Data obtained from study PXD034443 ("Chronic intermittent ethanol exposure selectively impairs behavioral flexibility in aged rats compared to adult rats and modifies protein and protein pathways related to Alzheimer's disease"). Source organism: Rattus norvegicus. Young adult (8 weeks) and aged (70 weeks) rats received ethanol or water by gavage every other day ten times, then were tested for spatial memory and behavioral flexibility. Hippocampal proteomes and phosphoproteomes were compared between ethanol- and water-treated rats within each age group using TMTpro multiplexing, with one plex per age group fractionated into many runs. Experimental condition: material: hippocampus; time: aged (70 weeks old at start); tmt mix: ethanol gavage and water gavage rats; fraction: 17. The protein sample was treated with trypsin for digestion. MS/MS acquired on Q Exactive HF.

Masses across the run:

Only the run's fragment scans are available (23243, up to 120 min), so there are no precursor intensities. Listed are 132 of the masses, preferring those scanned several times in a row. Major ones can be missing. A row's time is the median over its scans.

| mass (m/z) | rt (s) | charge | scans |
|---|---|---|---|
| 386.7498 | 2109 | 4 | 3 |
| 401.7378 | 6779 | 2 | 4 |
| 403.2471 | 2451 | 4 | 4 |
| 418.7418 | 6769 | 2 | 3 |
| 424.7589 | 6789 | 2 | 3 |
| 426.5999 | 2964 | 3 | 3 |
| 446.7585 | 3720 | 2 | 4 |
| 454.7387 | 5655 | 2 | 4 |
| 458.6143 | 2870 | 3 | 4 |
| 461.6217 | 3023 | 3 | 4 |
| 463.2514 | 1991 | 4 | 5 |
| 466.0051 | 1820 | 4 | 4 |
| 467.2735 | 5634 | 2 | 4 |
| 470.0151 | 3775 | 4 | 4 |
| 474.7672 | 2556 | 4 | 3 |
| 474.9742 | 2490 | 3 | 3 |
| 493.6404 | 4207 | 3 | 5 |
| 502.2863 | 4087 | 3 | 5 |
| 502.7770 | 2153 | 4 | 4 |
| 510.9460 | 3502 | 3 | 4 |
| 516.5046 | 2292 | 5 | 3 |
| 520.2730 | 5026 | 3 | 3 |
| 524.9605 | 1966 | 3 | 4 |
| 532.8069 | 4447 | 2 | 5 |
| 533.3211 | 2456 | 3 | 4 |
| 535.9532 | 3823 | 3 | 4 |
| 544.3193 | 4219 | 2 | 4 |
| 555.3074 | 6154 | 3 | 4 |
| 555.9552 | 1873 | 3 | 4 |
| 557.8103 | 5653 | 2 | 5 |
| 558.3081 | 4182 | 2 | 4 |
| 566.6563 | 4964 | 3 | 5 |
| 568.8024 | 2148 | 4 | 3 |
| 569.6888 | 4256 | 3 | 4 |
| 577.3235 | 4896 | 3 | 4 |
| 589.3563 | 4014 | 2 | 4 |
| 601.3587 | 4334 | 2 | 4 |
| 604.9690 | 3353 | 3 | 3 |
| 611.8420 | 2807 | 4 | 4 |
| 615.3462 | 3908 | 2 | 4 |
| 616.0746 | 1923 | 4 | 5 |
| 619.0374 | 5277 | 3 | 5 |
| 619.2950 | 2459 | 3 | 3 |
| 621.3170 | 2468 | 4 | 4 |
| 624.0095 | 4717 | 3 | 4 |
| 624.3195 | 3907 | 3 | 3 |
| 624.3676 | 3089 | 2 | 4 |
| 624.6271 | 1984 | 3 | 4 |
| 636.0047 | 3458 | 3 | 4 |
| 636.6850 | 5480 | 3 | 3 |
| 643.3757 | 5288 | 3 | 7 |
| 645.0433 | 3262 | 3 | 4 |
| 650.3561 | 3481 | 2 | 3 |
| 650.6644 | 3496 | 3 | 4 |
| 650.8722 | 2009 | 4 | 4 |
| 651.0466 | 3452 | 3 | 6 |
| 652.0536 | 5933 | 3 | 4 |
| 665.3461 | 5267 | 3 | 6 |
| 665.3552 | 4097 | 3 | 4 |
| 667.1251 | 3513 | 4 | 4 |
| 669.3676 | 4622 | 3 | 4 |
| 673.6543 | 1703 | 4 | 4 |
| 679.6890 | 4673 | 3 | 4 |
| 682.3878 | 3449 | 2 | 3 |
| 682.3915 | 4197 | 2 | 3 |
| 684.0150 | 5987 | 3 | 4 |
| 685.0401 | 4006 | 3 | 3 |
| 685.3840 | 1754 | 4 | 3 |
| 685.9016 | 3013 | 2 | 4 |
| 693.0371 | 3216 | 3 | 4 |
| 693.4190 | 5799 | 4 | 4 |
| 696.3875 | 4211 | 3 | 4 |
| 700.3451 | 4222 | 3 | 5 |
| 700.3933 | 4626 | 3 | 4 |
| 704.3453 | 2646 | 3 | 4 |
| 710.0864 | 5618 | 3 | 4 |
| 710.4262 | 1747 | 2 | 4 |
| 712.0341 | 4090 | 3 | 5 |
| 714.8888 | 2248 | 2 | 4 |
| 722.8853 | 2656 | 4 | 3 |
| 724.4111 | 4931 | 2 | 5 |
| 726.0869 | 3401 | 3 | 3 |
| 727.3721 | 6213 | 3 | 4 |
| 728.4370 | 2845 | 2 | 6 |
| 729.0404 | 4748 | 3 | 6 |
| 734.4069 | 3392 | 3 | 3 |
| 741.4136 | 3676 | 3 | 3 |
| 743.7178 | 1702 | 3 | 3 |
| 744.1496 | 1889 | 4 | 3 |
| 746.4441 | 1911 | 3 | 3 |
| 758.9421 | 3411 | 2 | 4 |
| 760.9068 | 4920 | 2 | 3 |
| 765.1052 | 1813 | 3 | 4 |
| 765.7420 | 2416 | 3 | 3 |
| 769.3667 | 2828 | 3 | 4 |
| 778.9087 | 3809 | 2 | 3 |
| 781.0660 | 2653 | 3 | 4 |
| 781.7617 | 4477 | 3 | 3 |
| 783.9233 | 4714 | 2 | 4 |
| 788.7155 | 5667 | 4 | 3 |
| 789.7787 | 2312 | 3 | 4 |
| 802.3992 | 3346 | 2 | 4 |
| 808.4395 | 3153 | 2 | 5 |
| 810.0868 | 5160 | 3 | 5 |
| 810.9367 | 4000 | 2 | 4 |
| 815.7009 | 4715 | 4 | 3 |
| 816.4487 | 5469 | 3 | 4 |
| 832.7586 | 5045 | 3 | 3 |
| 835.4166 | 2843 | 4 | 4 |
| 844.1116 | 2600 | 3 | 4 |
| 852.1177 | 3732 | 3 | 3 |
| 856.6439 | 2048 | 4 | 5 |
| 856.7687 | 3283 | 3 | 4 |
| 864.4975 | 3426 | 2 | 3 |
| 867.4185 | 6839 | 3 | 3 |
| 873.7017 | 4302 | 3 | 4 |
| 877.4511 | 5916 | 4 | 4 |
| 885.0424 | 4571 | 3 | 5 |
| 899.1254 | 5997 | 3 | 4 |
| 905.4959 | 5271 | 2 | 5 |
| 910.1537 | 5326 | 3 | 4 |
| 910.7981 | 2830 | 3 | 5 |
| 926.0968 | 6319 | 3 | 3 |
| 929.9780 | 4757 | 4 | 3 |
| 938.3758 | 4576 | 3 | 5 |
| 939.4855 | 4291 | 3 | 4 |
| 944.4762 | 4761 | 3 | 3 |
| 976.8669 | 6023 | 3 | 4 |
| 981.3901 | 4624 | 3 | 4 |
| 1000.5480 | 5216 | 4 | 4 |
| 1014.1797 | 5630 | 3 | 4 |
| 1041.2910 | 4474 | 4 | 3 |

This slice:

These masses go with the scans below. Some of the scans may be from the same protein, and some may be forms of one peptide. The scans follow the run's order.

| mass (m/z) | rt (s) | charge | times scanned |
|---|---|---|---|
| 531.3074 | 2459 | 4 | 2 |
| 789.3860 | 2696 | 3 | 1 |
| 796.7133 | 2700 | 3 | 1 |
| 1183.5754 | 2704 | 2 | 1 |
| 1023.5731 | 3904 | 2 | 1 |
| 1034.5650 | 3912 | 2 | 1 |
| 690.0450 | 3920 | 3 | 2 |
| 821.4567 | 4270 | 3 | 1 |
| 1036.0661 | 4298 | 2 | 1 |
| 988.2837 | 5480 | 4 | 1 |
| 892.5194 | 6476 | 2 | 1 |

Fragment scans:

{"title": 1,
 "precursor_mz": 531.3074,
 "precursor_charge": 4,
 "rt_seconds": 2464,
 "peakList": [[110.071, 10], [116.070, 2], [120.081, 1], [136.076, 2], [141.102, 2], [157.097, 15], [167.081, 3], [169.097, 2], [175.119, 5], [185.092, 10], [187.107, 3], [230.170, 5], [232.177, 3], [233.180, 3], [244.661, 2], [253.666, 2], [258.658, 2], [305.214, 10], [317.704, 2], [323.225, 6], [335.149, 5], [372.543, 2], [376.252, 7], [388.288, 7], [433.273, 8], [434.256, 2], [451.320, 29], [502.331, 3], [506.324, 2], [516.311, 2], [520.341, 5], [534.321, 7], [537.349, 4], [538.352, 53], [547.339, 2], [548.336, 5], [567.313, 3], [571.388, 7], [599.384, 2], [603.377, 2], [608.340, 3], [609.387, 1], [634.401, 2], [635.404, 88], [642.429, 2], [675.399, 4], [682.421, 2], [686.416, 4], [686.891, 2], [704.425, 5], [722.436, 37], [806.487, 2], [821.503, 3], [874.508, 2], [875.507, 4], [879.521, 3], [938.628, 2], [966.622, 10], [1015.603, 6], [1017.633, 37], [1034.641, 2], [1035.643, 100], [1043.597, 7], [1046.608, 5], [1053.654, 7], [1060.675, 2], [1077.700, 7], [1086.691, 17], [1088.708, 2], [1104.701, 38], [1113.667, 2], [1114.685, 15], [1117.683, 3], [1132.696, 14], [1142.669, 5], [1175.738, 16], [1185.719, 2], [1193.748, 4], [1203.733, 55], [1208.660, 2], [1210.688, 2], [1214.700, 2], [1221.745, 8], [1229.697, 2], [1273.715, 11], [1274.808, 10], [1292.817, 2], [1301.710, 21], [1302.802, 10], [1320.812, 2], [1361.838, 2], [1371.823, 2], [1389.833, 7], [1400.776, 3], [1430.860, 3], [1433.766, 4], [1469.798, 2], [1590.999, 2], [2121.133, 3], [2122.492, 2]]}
Candidate peptides:
- (tmtpro)-AGTK(tmtpro)S(ph)PAVSPSK(tmtpro) (prob. 98%)
Fragment ions: 451.320 (y1 +K(tmtpro)); 538.352 (y2 +S); 635.404 (y3 +P); 722.436 (y4 +S); 821.503 (y5 +V); 376.252 (b1 +(tmtpro)-A); 433.273 (b2 +G); 534.321 (b3 +T); 966.622 (b4 +K(tmtpro)); 567.313 (b5^2 +S(ph)); 1301.710 (b7 +PA); 1400.776 (b8 +V); 520.341 (y2-H2O); 704.425 (y4-H2O); 875.507 (y6-NH3); 516.311 (b3-H2O); 1035.643 (b5-H3PO4); 1132.696 (b6-H3PO4); 1203.733 (b7-H3PO4); 1302.802 (b8-H3PO4); 1389.833 (b9-H3PO4); 1469.798 (b9-H2O); 506.324 (a3); 938.628 (a4); 1273.715 (a7); 141.102 (internal PA-CO); 157.097 (internal SP-CO); 167.081 (internal SP-H2O); 169.097 (internal PA); 185.092 (internal SP); 187.107 (internal VS); 305.214 (intact tag)

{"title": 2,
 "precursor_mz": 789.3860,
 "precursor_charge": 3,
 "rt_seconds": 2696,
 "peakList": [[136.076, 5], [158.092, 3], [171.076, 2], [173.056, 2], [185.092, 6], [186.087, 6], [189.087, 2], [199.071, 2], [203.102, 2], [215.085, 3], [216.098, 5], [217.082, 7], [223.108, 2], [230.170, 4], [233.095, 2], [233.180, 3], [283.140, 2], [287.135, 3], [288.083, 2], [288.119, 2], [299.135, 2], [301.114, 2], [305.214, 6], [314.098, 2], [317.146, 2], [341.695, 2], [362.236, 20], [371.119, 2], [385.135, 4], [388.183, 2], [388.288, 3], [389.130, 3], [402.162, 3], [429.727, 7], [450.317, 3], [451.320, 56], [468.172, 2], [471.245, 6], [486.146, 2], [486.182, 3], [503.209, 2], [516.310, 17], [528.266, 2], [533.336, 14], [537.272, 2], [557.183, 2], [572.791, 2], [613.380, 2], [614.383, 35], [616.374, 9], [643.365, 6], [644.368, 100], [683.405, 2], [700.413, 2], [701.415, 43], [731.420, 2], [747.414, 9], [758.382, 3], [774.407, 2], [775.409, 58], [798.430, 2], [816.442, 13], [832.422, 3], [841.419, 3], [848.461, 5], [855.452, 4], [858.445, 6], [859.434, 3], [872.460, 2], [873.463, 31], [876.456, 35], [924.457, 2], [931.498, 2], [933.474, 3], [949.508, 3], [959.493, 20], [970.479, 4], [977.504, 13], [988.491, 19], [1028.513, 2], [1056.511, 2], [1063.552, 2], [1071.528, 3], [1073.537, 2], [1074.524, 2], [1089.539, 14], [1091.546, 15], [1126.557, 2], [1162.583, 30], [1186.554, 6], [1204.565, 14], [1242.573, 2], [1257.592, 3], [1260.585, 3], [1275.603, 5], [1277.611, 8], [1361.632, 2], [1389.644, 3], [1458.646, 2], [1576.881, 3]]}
Candidate peptides:
- (tmtpro)-GPGQMTTNADTDGDSYK(tmtpro) (prob. 99%)
Fragment ions: 451.320 (y1 +K(tmtpro)); 614.383 (y2 +Y); 701.415 (y3 +S); 816.442 (y4 +D); 873.463 (y5 +G); 988.491 (y6 +D); 1089.539 (y7 +T); 1204.565 (y8 +D); 1275.603 (y9 +A); 1389.644 (y10 +N); 362.236 (b1 +(tmtpro)-G); 516.310 (b3 +PG); 644.368 (b4 +Q); 775.409 (b5 +M); 876.456 (b6 +T); 977.504 (b7 +T); 1091.546 (b8 +N); 1162.583 (b9 +A); 1277.611 (b10 +D); 683.405 (y3-H2O); 798.430 (y4-H2O); 855.452 (y5-H2O); 970.479 (y6-H2O); 1071.528 (y7-H2O); 1186.554 (y8-H2O); 1257.592 (y9-H2O); 758.382 (b5-NH3); 858.445 (b6-H2O); 859.434 (b6-NH3); 959.493 (b7-H2O); 1073.537 (b8-H2O); 1074.524 (b8-NH3); 1260.585 (b10-NH3); 1361.632 (b11-NH3); 616.374 (a4); 747.414 (a5); 848.461 (a6); 949.508 (a7); 1063.552 (a8); 158.092 (internal GQ-CO); 173.056 (internal DG); 185.092 (internal TT-H2O); 186.087 (internal GQ); 189.087 (internal DT-CO); 199.071 (internal DT-H2O); 203.102 (internal TT); 215.085 (internal MT-H2O); 216.098 (internal TN); 217.082 (internal DT); 233.095 (internal MT); 283.140 (internal PGQ); 287.135 (internal TNA); 288.083 (internal DGD); 288.119 (internal ADT); 299.135 (internal TTN-H2O); 301.114 (internal NAD); 317.146 (internal TTN); 388.183 (internal TTNA); 389.130 (internal DTDG); 402.162 (internal TNAD); 136.076 (imm. Y); 305.214 (intact tag)

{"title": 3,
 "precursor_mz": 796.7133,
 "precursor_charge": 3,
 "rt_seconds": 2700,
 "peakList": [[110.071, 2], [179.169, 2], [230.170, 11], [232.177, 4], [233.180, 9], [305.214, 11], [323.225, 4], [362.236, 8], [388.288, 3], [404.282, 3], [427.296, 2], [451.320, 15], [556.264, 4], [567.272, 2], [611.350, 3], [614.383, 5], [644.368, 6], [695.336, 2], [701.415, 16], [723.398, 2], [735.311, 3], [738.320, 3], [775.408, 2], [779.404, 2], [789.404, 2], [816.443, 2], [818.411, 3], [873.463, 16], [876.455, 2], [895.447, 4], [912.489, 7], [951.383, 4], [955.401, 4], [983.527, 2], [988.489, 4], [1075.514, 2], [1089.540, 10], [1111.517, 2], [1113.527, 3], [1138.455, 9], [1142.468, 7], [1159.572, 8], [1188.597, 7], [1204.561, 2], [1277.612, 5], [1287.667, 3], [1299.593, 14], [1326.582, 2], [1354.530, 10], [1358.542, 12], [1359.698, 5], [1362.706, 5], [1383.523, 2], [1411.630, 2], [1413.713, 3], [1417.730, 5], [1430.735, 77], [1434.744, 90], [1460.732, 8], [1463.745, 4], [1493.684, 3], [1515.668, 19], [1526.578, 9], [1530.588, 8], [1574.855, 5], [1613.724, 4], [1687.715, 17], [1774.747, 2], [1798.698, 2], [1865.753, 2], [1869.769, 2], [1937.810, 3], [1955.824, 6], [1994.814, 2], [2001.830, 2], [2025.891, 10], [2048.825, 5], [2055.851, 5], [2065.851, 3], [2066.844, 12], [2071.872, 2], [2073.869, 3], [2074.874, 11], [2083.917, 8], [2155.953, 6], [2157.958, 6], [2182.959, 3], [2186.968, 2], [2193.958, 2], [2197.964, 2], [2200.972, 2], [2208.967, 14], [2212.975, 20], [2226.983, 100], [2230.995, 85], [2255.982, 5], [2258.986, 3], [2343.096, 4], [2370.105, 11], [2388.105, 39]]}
Candidate peptides: none found

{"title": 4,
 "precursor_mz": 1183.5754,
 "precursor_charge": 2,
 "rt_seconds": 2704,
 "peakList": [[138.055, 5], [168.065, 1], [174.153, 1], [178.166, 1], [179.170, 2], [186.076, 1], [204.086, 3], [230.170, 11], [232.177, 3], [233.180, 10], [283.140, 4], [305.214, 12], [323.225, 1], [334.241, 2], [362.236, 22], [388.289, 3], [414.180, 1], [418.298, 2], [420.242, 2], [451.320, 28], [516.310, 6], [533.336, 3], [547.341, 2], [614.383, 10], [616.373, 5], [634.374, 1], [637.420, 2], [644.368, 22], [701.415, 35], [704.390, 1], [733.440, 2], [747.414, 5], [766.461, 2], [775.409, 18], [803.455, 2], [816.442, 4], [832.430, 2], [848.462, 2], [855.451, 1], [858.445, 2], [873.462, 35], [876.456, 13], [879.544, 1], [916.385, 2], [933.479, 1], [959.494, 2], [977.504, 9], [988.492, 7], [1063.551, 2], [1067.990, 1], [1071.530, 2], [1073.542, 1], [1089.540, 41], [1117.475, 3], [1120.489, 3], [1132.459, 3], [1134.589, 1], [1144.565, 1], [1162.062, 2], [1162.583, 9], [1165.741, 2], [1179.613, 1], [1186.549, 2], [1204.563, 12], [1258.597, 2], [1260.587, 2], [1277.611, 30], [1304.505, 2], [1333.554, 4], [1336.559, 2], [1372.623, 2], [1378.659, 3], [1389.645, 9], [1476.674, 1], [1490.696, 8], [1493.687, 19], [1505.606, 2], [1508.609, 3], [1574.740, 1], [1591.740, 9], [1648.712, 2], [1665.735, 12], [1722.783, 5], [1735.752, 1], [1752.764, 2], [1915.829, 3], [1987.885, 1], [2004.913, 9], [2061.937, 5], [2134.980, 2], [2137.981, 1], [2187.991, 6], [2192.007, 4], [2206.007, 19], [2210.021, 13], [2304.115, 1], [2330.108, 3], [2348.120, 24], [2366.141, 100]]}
The same neutral mass as scan 2, at another charge and at about the same time. Recurring here: scan 2's y2, y3, y4, y5, y6, y7, y8 and y10.
Candidate peptides:
- (tmtpro)-GPGQMTTNADTDGDSYK(tmtpro) (prob. 99%)
Fragment ions: 451.320 (y1 +K(tmtpro)); 614.383 (y2 +Y); 701.415 (y3 +S); 816.442 (y4 +D); 873.462 (y5 +G); 988.492 (y6 +D); 1089.540 (y7 +T); 1204.563 (y8 +D); 1389.645 (y10 +NA); 1490.696 (y11 +T); 1591.740 (y12 +T); 1722.783 (y13 +M); 2004.913 (y16 +PGQ); 362.236 (b1 +(tmtpro)-G); 516.310 (b3 +PG); 644.368 (b4 +Q); 775.409 (b5 +M); 876.456 (b6 +T); 977.504 (b7 +T); 1162.583 (b9 +NA); 1277.611 (b10 +D); 1378.659 (b11 +T); 1493.687 (b12 +D); 1665.735 (b14 +GD); 1752.764 (b15 +S); 1915.829 (b16 +Y); 855.451 (y5-H2O); 1071.530 (y7-H2O); 1186.549 (y8-H2O); 1372.623 (y10-NH3); 1987.885 (y16-NH3); 858.445 (b6-H2O); 959.494 (b7-H2O); 1073.542 (b8-H2O); 1144.565 (b9-H2O); 1260.587 (b10-NH3); 1648.712 (b14-NH3); 1735.752 (b15-NH3); 334.241 (a1); 616.373 (a4); 747.414 (a5); 848.462 (a6); 1134.589 (a9); 2366.141 (precursor); 283.140 (internal PGQ); 414.180 (internal PGQM); 305.214 (intact tag)

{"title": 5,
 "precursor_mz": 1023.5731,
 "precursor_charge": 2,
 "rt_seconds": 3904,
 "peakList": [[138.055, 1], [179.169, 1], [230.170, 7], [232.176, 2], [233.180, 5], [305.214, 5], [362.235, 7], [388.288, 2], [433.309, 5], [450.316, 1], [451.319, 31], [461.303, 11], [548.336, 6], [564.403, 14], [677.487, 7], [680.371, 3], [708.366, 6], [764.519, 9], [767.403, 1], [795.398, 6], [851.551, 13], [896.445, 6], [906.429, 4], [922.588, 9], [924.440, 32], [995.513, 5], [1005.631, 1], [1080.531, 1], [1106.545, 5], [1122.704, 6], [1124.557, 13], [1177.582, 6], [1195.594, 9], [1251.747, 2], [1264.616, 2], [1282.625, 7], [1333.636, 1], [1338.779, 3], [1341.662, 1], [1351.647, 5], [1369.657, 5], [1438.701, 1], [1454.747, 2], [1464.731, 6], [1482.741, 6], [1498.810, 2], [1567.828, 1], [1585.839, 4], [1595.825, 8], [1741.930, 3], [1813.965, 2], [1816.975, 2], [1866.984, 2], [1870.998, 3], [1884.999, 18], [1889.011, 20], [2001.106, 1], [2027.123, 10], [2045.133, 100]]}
Candidate peptides:
- (tmtpro)-GVSC(cam)SEVTASSLIK(tmtpro) (prob. 99%)
Fragment ions: 451.319 (y1 +K(tmtpro)); 564.403 (y2 +I); 677.487 (y3 +L); 764.519 (y4 +S); 851.551 (y5 +S); 922.588 (y6 +A); 1122.704 (y8 +VT); 1251.747 (y9 +E); 1338.779 (y10 +S); 1498.810 (y11 +C(cam)); 1585.839 (y12 +S); 362.235 (b1 +(tmtpro)-G); 461.303 (b2 +V); 548.336 (b3 +S); 708.366 (b4 +C(cam)); 795.398 (b5 +S); 924.440 (b6 +E); 1124.557 (b8 +VT); 1195.594 (b9 +A); 1282.625 (b10 +S); 1369.657 (b11 +S); 1482.741 (b12 +L); 1595.825 (b13 +I); 1005.631 (y7-H2O); 1567.828 (y12-H2O); 906.429 (b6-H2O); 1106.545 (b8-H2O); 1177.582 (b9-H2O); 1264.616 (b10-H2O); 1351.647 (b11-H2O); 1464.731 (b12-H2O); 433.309 (a2); 680.371 (a4); 767.403 (a5); 896.445 (a6); 1341.662 (a11); 1454.747 (a12); 305.214 (intact tag)

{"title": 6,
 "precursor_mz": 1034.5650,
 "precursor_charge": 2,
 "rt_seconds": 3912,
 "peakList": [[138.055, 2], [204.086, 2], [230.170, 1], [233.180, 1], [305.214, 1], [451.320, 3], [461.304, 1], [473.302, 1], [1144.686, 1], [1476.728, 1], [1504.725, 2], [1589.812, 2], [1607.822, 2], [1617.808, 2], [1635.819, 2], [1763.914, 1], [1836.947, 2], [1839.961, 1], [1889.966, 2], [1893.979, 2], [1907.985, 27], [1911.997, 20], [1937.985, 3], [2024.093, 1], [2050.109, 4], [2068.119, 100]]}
Candidate peptides:
- (tmtpro)-GVSC(cam)SEVTASSLIK(tmtpro) plus a sodium ion in place of a proton (+21.982 Da), site not determined (prob. 40%)
- anything else (prob. 60%)
Fragment ions: 451.320 (y1 +K(tmtpro)); 1607.822 (y12); 461.304 (b2 +(tmtpro)-GV); 1504.725 (b12); 1617.808 (b13 +I); 1589.812 (y12-H2O); 1476.728 (a12); 2068.119 (precursor); 305.214 (intact tag)

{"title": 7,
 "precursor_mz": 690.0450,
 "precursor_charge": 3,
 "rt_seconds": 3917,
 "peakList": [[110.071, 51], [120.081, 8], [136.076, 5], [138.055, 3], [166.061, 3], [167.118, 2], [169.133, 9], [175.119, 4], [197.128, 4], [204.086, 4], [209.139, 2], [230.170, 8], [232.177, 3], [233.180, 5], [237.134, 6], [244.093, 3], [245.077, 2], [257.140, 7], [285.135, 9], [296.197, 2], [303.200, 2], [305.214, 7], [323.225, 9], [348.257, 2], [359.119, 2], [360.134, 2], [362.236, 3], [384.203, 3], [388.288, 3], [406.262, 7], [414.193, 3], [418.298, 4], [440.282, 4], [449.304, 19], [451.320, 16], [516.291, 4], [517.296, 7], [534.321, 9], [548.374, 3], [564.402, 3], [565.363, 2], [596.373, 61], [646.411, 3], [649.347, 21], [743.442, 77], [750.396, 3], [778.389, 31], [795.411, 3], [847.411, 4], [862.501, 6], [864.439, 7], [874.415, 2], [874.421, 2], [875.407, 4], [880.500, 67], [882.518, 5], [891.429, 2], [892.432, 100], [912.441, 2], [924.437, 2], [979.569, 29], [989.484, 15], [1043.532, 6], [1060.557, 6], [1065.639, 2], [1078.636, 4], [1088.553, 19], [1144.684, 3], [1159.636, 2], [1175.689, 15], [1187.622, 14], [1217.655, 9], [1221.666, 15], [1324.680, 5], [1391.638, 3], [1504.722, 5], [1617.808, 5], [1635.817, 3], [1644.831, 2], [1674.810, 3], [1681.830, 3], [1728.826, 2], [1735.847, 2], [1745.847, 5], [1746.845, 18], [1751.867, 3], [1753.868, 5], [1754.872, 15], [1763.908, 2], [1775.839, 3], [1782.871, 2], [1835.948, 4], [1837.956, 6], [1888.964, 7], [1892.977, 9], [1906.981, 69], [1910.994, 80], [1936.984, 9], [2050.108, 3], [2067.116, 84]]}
Candidate peptides: not identified

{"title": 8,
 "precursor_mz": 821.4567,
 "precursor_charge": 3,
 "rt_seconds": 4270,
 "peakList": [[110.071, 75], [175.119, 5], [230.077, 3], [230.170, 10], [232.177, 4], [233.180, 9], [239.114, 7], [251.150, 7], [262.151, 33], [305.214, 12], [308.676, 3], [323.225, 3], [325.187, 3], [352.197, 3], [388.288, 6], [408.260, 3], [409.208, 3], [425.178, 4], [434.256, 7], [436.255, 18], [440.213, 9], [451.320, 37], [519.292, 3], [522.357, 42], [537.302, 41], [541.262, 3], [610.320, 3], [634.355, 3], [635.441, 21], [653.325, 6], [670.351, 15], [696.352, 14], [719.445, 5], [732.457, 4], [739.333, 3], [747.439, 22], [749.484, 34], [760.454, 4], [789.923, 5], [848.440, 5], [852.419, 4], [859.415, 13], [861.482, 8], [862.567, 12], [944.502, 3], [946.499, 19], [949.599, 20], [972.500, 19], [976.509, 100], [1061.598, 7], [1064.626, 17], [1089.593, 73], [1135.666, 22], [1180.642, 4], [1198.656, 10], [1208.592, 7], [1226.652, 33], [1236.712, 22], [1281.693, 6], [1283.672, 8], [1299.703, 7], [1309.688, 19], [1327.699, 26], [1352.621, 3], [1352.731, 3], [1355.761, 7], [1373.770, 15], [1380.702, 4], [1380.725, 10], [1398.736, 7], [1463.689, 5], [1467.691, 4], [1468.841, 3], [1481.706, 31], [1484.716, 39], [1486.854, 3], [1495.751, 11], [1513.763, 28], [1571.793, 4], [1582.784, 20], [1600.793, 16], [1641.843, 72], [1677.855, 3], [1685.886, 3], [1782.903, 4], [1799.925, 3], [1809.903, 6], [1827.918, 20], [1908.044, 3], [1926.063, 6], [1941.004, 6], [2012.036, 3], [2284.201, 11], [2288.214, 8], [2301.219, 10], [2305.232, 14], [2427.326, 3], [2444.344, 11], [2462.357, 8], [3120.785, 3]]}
Candidate peptides:
- (tmtpro)-MTPINDLHTADSLNLAK(tmtpro) (prob. 99%)
Fragment ions: 451.320 (y1 +K(tmtpro)); 522.357 (y2 +A); 635.441 (y3 +L); 749.484 (y4 +N); 862.567 (y5 +L); 949.599 (y6 +S); 1064.626 (y7 +D); 1135.666 (y8 +A); 1236.712 (y9 +T); 1373.770 (y10 +H); 1486.854 (y11 +L); 1926.063 (y15); 436.255 (b1 +(tmtpro)-M); 537.302 (b2 +T); 634.355 (b3 +P); 747.439 (b4 +I); 861.482 (b5 +N); 976.509 (b6 +D); 1089.593 (b7 +L); 1226.652 (b8 +H); 1327.699 (b9 +T); 1398.736 (b10 +A); 1513.763 (b11 +D); 1600.793 (b12 +S); 1827.918 (b14 +LN); 1941.004 (b15 +L); 2012.036 (b16 +A); 732.457 (y4-NH3); 1355.761 (y10-H2O); 1468.841 (y11-H2O); 1908.044 (y15-H2O); 519.292 (b2-H2O); 1309.688 (b9-H2O); 1380.725 (b10-H2O); 1495.751 (b11-H2O); 1582.784 (b12-H2O); 848.440 (b13-H2O^2); 1809.903 (b14-H2O); 408.260 (a1); 719.445 (a4); 1061.598 (a7); 1198.656 (a8); 1299.703 (a9); 1799.925 (a14); 2462.357 (precursor); 230.077 (internal ND); 239.114 (internal HT); 251.150 (internal LH); 325.187 (internal PIN); 352.197 (internal LHT); 425.178 (internal HTAD); 440.213 (internal PIND); 110.071 (imm. H); 305.214 (intact tag)

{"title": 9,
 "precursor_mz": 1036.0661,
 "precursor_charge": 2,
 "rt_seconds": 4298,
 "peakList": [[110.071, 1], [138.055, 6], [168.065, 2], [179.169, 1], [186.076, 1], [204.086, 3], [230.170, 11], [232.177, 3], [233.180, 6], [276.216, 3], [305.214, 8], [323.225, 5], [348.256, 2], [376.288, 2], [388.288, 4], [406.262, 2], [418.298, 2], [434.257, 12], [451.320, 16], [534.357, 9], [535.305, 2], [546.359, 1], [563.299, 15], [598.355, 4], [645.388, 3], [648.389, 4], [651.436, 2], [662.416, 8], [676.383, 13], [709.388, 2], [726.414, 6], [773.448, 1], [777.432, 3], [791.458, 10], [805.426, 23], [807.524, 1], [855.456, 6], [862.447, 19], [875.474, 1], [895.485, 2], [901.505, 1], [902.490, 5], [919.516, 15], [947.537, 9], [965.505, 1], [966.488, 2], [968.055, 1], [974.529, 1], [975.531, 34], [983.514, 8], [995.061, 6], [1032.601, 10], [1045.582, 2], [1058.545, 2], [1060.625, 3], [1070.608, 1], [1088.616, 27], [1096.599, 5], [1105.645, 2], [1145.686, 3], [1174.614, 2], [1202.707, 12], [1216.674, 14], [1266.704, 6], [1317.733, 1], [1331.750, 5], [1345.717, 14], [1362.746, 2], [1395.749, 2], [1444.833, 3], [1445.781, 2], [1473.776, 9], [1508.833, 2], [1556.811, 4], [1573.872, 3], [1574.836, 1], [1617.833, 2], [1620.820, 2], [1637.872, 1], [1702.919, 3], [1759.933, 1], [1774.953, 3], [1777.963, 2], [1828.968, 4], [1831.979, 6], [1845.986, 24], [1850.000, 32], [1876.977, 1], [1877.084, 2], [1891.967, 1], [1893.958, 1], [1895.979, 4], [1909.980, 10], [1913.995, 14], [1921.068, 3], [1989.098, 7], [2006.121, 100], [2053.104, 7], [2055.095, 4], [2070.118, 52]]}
Candidate peptides:
- (tmtpro)-EELEGLIQEQM(ox)K(tmtpro) (prob. 99%)
Fragment ions: 451.320 (y1 +K(tmtpro)); 598.355 (y2 +M(ox)); 726.414 (y3 +Q); 855.456 (y4 +E); 983.514 (y5 +Q); 1096.599 (y6 +I); 1266.704 (y8 +GL); 1395.749 (y9 +E); 1508.833 (y10 +L); 1637.872 (y11 +E); 434.257 (b1 +(tmtpro)-E); 563.299 (b2 +E); 676.383 (b3 +L); 805.426 (b4 +E); 862.447 (b5 +G); 975.531 (b6 +L); 1088.616 (b7 +I); 1216.674 (b8 +Q); 1345.717 (b9 +E); 1473.776 (b10 +Q); 1620.820 (b11 +M(ox)); 534.357 (y2-CH4SO); 662.416 (y3-CH4SO); 709.388 (y3-NH3); 791.458 (y4-CH4SO); 919.516 (y5-CH4SO); 965.505 (y5-H2O); 966.488 (y5-NH3); 1032.601 (y6-CH4SO); 1145.686 (y7-CH4SO); 1202.707 (y8-CH4SO); 1331.750 (y9-CH4SO); 1444.833 (y10-CH4SO); 1573.872 (y11-CH4SO); 1070.608 (b7-H2O); 1556.811 (b11-CH4SO); 406.262 (a1); 535.305 (a2); 648.389 (a3); 777.432 (a4); 947.537 (a6); 1060.625 (a7); 1445.781 (a10); 305.214 (intact tag)

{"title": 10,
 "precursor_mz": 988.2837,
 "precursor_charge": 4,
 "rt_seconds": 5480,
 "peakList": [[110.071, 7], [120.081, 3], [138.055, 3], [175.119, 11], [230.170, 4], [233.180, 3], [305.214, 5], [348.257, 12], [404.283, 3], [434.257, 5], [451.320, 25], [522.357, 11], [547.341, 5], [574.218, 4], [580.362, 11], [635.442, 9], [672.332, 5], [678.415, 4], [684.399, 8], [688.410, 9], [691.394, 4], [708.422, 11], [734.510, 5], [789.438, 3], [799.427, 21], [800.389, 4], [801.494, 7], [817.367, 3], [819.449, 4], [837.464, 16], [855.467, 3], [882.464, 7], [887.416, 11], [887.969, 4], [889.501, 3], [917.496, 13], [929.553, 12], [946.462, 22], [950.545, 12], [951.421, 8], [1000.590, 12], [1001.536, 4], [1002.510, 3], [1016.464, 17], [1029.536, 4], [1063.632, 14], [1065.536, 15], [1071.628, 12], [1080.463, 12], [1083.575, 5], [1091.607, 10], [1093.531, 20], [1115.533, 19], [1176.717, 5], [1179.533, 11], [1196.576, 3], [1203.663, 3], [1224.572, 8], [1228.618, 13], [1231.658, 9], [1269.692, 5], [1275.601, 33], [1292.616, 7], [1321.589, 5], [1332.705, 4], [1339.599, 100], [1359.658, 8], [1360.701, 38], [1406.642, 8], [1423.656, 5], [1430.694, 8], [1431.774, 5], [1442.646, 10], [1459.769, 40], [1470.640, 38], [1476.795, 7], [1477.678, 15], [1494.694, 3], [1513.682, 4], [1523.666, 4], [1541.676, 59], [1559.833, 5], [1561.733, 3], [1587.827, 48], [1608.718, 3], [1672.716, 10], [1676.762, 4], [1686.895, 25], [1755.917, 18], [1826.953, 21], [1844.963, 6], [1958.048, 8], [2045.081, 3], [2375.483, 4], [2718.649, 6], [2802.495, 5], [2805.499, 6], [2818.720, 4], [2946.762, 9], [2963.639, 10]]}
Candidate peptides:
- (tmtpro)-VFHLQAAC(cam)EVQVSALSSAGGTENLILLEQEK(tmtpro) (prob. 99%)
Fragment ions: 451.320 (y1 +K(tmtpro)); 580.362 (y2 +E); 708.422 (y3 +Q); 837.464 (y4 +E); 950.545 (y5 +L); 1063.632 (y6 +L); 1176.717 (y7 +I); 404.283 (b1 +(tmtpro)-V); 688.410 (b3 +FH); 801.494 (b4 +L); 929.553 (b5 +Q); 1000.590 (b6 +A); 1071.628 (b7 +A); 1231.658 (b8 +C(cam)); 1360.701 (b9 +E); 1459.769 (b10 +V); 1587.827 (b11 +Q); 1686.895 (b12 +V); 1844.963 (b14 +SA); 1958.048 (b15 +L); 2045.081 (b16 +S); 691.394 (y3-NH3); 819.449 (y4-H2O); 1755.917 (b13-H2O); 1826.953 (b14-H2O); 1203.663 (a8); 1332.705 (a9); 1431.774 (a10); 1559.833 (a11); 110.071 (imm. H); 120.081 (imm. F); 305.214 (intact tag)

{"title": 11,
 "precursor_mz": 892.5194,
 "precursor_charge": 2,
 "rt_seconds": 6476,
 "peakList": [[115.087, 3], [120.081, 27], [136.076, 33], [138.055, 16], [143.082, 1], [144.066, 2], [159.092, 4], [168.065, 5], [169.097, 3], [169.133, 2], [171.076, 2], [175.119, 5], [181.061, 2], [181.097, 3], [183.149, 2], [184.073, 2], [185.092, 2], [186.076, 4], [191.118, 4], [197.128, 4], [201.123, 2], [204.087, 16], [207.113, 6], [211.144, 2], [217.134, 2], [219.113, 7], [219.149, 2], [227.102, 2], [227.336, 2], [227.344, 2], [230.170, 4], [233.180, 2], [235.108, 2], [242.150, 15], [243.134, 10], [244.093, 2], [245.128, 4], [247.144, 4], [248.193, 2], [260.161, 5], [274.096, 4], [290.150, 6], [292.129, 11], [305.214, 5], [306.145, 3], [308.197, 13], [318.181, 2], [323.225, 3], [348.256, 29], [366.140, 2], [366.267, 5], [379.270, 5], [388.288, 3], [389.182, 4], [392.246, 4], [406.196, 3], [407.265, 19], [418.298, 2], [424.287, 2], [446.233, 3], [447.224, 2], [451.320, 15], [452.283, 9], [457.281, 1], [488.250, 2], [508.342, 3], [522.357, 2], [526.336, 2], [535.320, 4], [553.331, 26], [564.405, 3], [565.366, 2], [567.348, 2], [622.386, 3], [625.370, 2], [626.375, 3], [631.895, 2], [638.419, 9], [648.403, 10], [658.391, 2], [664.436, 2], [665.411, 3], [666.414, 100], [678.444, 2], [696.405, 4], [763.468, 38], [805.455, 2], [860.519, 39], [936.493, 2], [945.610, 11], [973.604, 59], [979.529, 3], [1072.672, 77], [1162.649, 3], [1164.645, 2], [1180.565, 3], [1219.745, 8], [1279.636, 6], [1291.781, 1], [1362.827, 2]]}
Candidate peptides:
- (tmtpro)-FTLPPLVFAAYQL (prob. 99%)
Fragment ions: 260.161 (y2 +QL); 452.283 (b1 +(tmtpro)-F); 553.331 (b2 +T); 666.414 (b3 +L); 763.468 (b4 +P); 860.519 (b5 +P); 973.604 (b6 +L); 1072.672 (b7 +V); 1219.745 (b8 +F); 242.150 (y2-H2O); 243.134 (y2-NH3); 406.196 (y3-NH3); 535.320 (b2-H2O); 648.403 (b3-H2O); 424.287 (a1); 638.419 (a3); 945.610 (a6); 115.087 (internal AA-CO); 143.082 (internal AA); 183.149 (internal LP-CO); 191.118 (internal FA-CO); 207.113 (internal AY-CO); 211.144 (internal LP); 219.113 (internal FA); 219.149 (internal VF-CO); 235.108 (internal AY); 247.144 (internal VF); 290.150 (internal FAA); 292.129 (internal YQ); 306.145 (internal AAY); 308.197 (internal LPP); 318.181 (internal VFA); 407.265 (internal PPLV); 457.281 (internal PLVF); 625.370 (internal PPLVFA); 120.081 (imm. F); 136.076 (imm. Y); 305.214 (intact tag)

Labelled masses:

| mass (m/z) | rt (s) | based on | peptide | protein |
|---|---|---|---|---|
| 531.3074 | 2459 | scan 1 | (tmtpro)-AGTK(tmtpro)S(ph)PAVSPSK(tmtpro) | Add2 |
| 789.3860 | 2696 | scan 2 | (tmtpro)-GPGQMTTNADTDGDSYK(tmtpro) | Add2 |
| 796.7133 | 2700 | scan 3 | not assigned | - |
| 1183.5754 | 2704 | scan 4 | (tmtpro)-GPGQMTTNADTDGDSYK(tmtpro) | Add2 |
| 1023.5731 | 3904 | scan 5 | (tmtpro)-GVSC(cam)SEVTASSLIK(tmtpro) | Add2 |
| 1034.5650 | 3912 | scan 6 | (tmtpro)-GVSC(cam)SEVTASSLIK(tmtpro) with a sodium ion in place of a proton (+21.982 Da) (unlocalised) (only a guess) | Add2, if the peptide is right |
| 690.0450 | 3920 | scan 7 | not assigned | - |
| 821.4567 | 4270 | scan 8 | (tmtpro)-MTPINDLHTADSLNLAK(tmtpro) | Add2 |
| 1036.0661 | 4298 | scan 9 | (tmtpro)-EELEGLIQEQM(ox)K(tmtpro) | Add2 |
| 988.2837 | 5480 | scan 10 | (tmtpro)-VFHLQAAC(cam)EVQVSALSSAGGTENLILLEQEK(tmtpro) | Add2 |
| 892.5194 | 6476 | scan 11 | (tmtpro)-FTLPPLVFAAYQL | Vps35 |

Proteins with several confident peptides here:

- Scans 1, 2, 4, 5, 8, 9 and 10: 6 peptides of Beta-adducin (Add2, Q05764). These scans cover residues 65-76, 112-128, 174-187, 306-336, 610-621 and 664-680 of its 725 residues. Scan 6 may belong here too.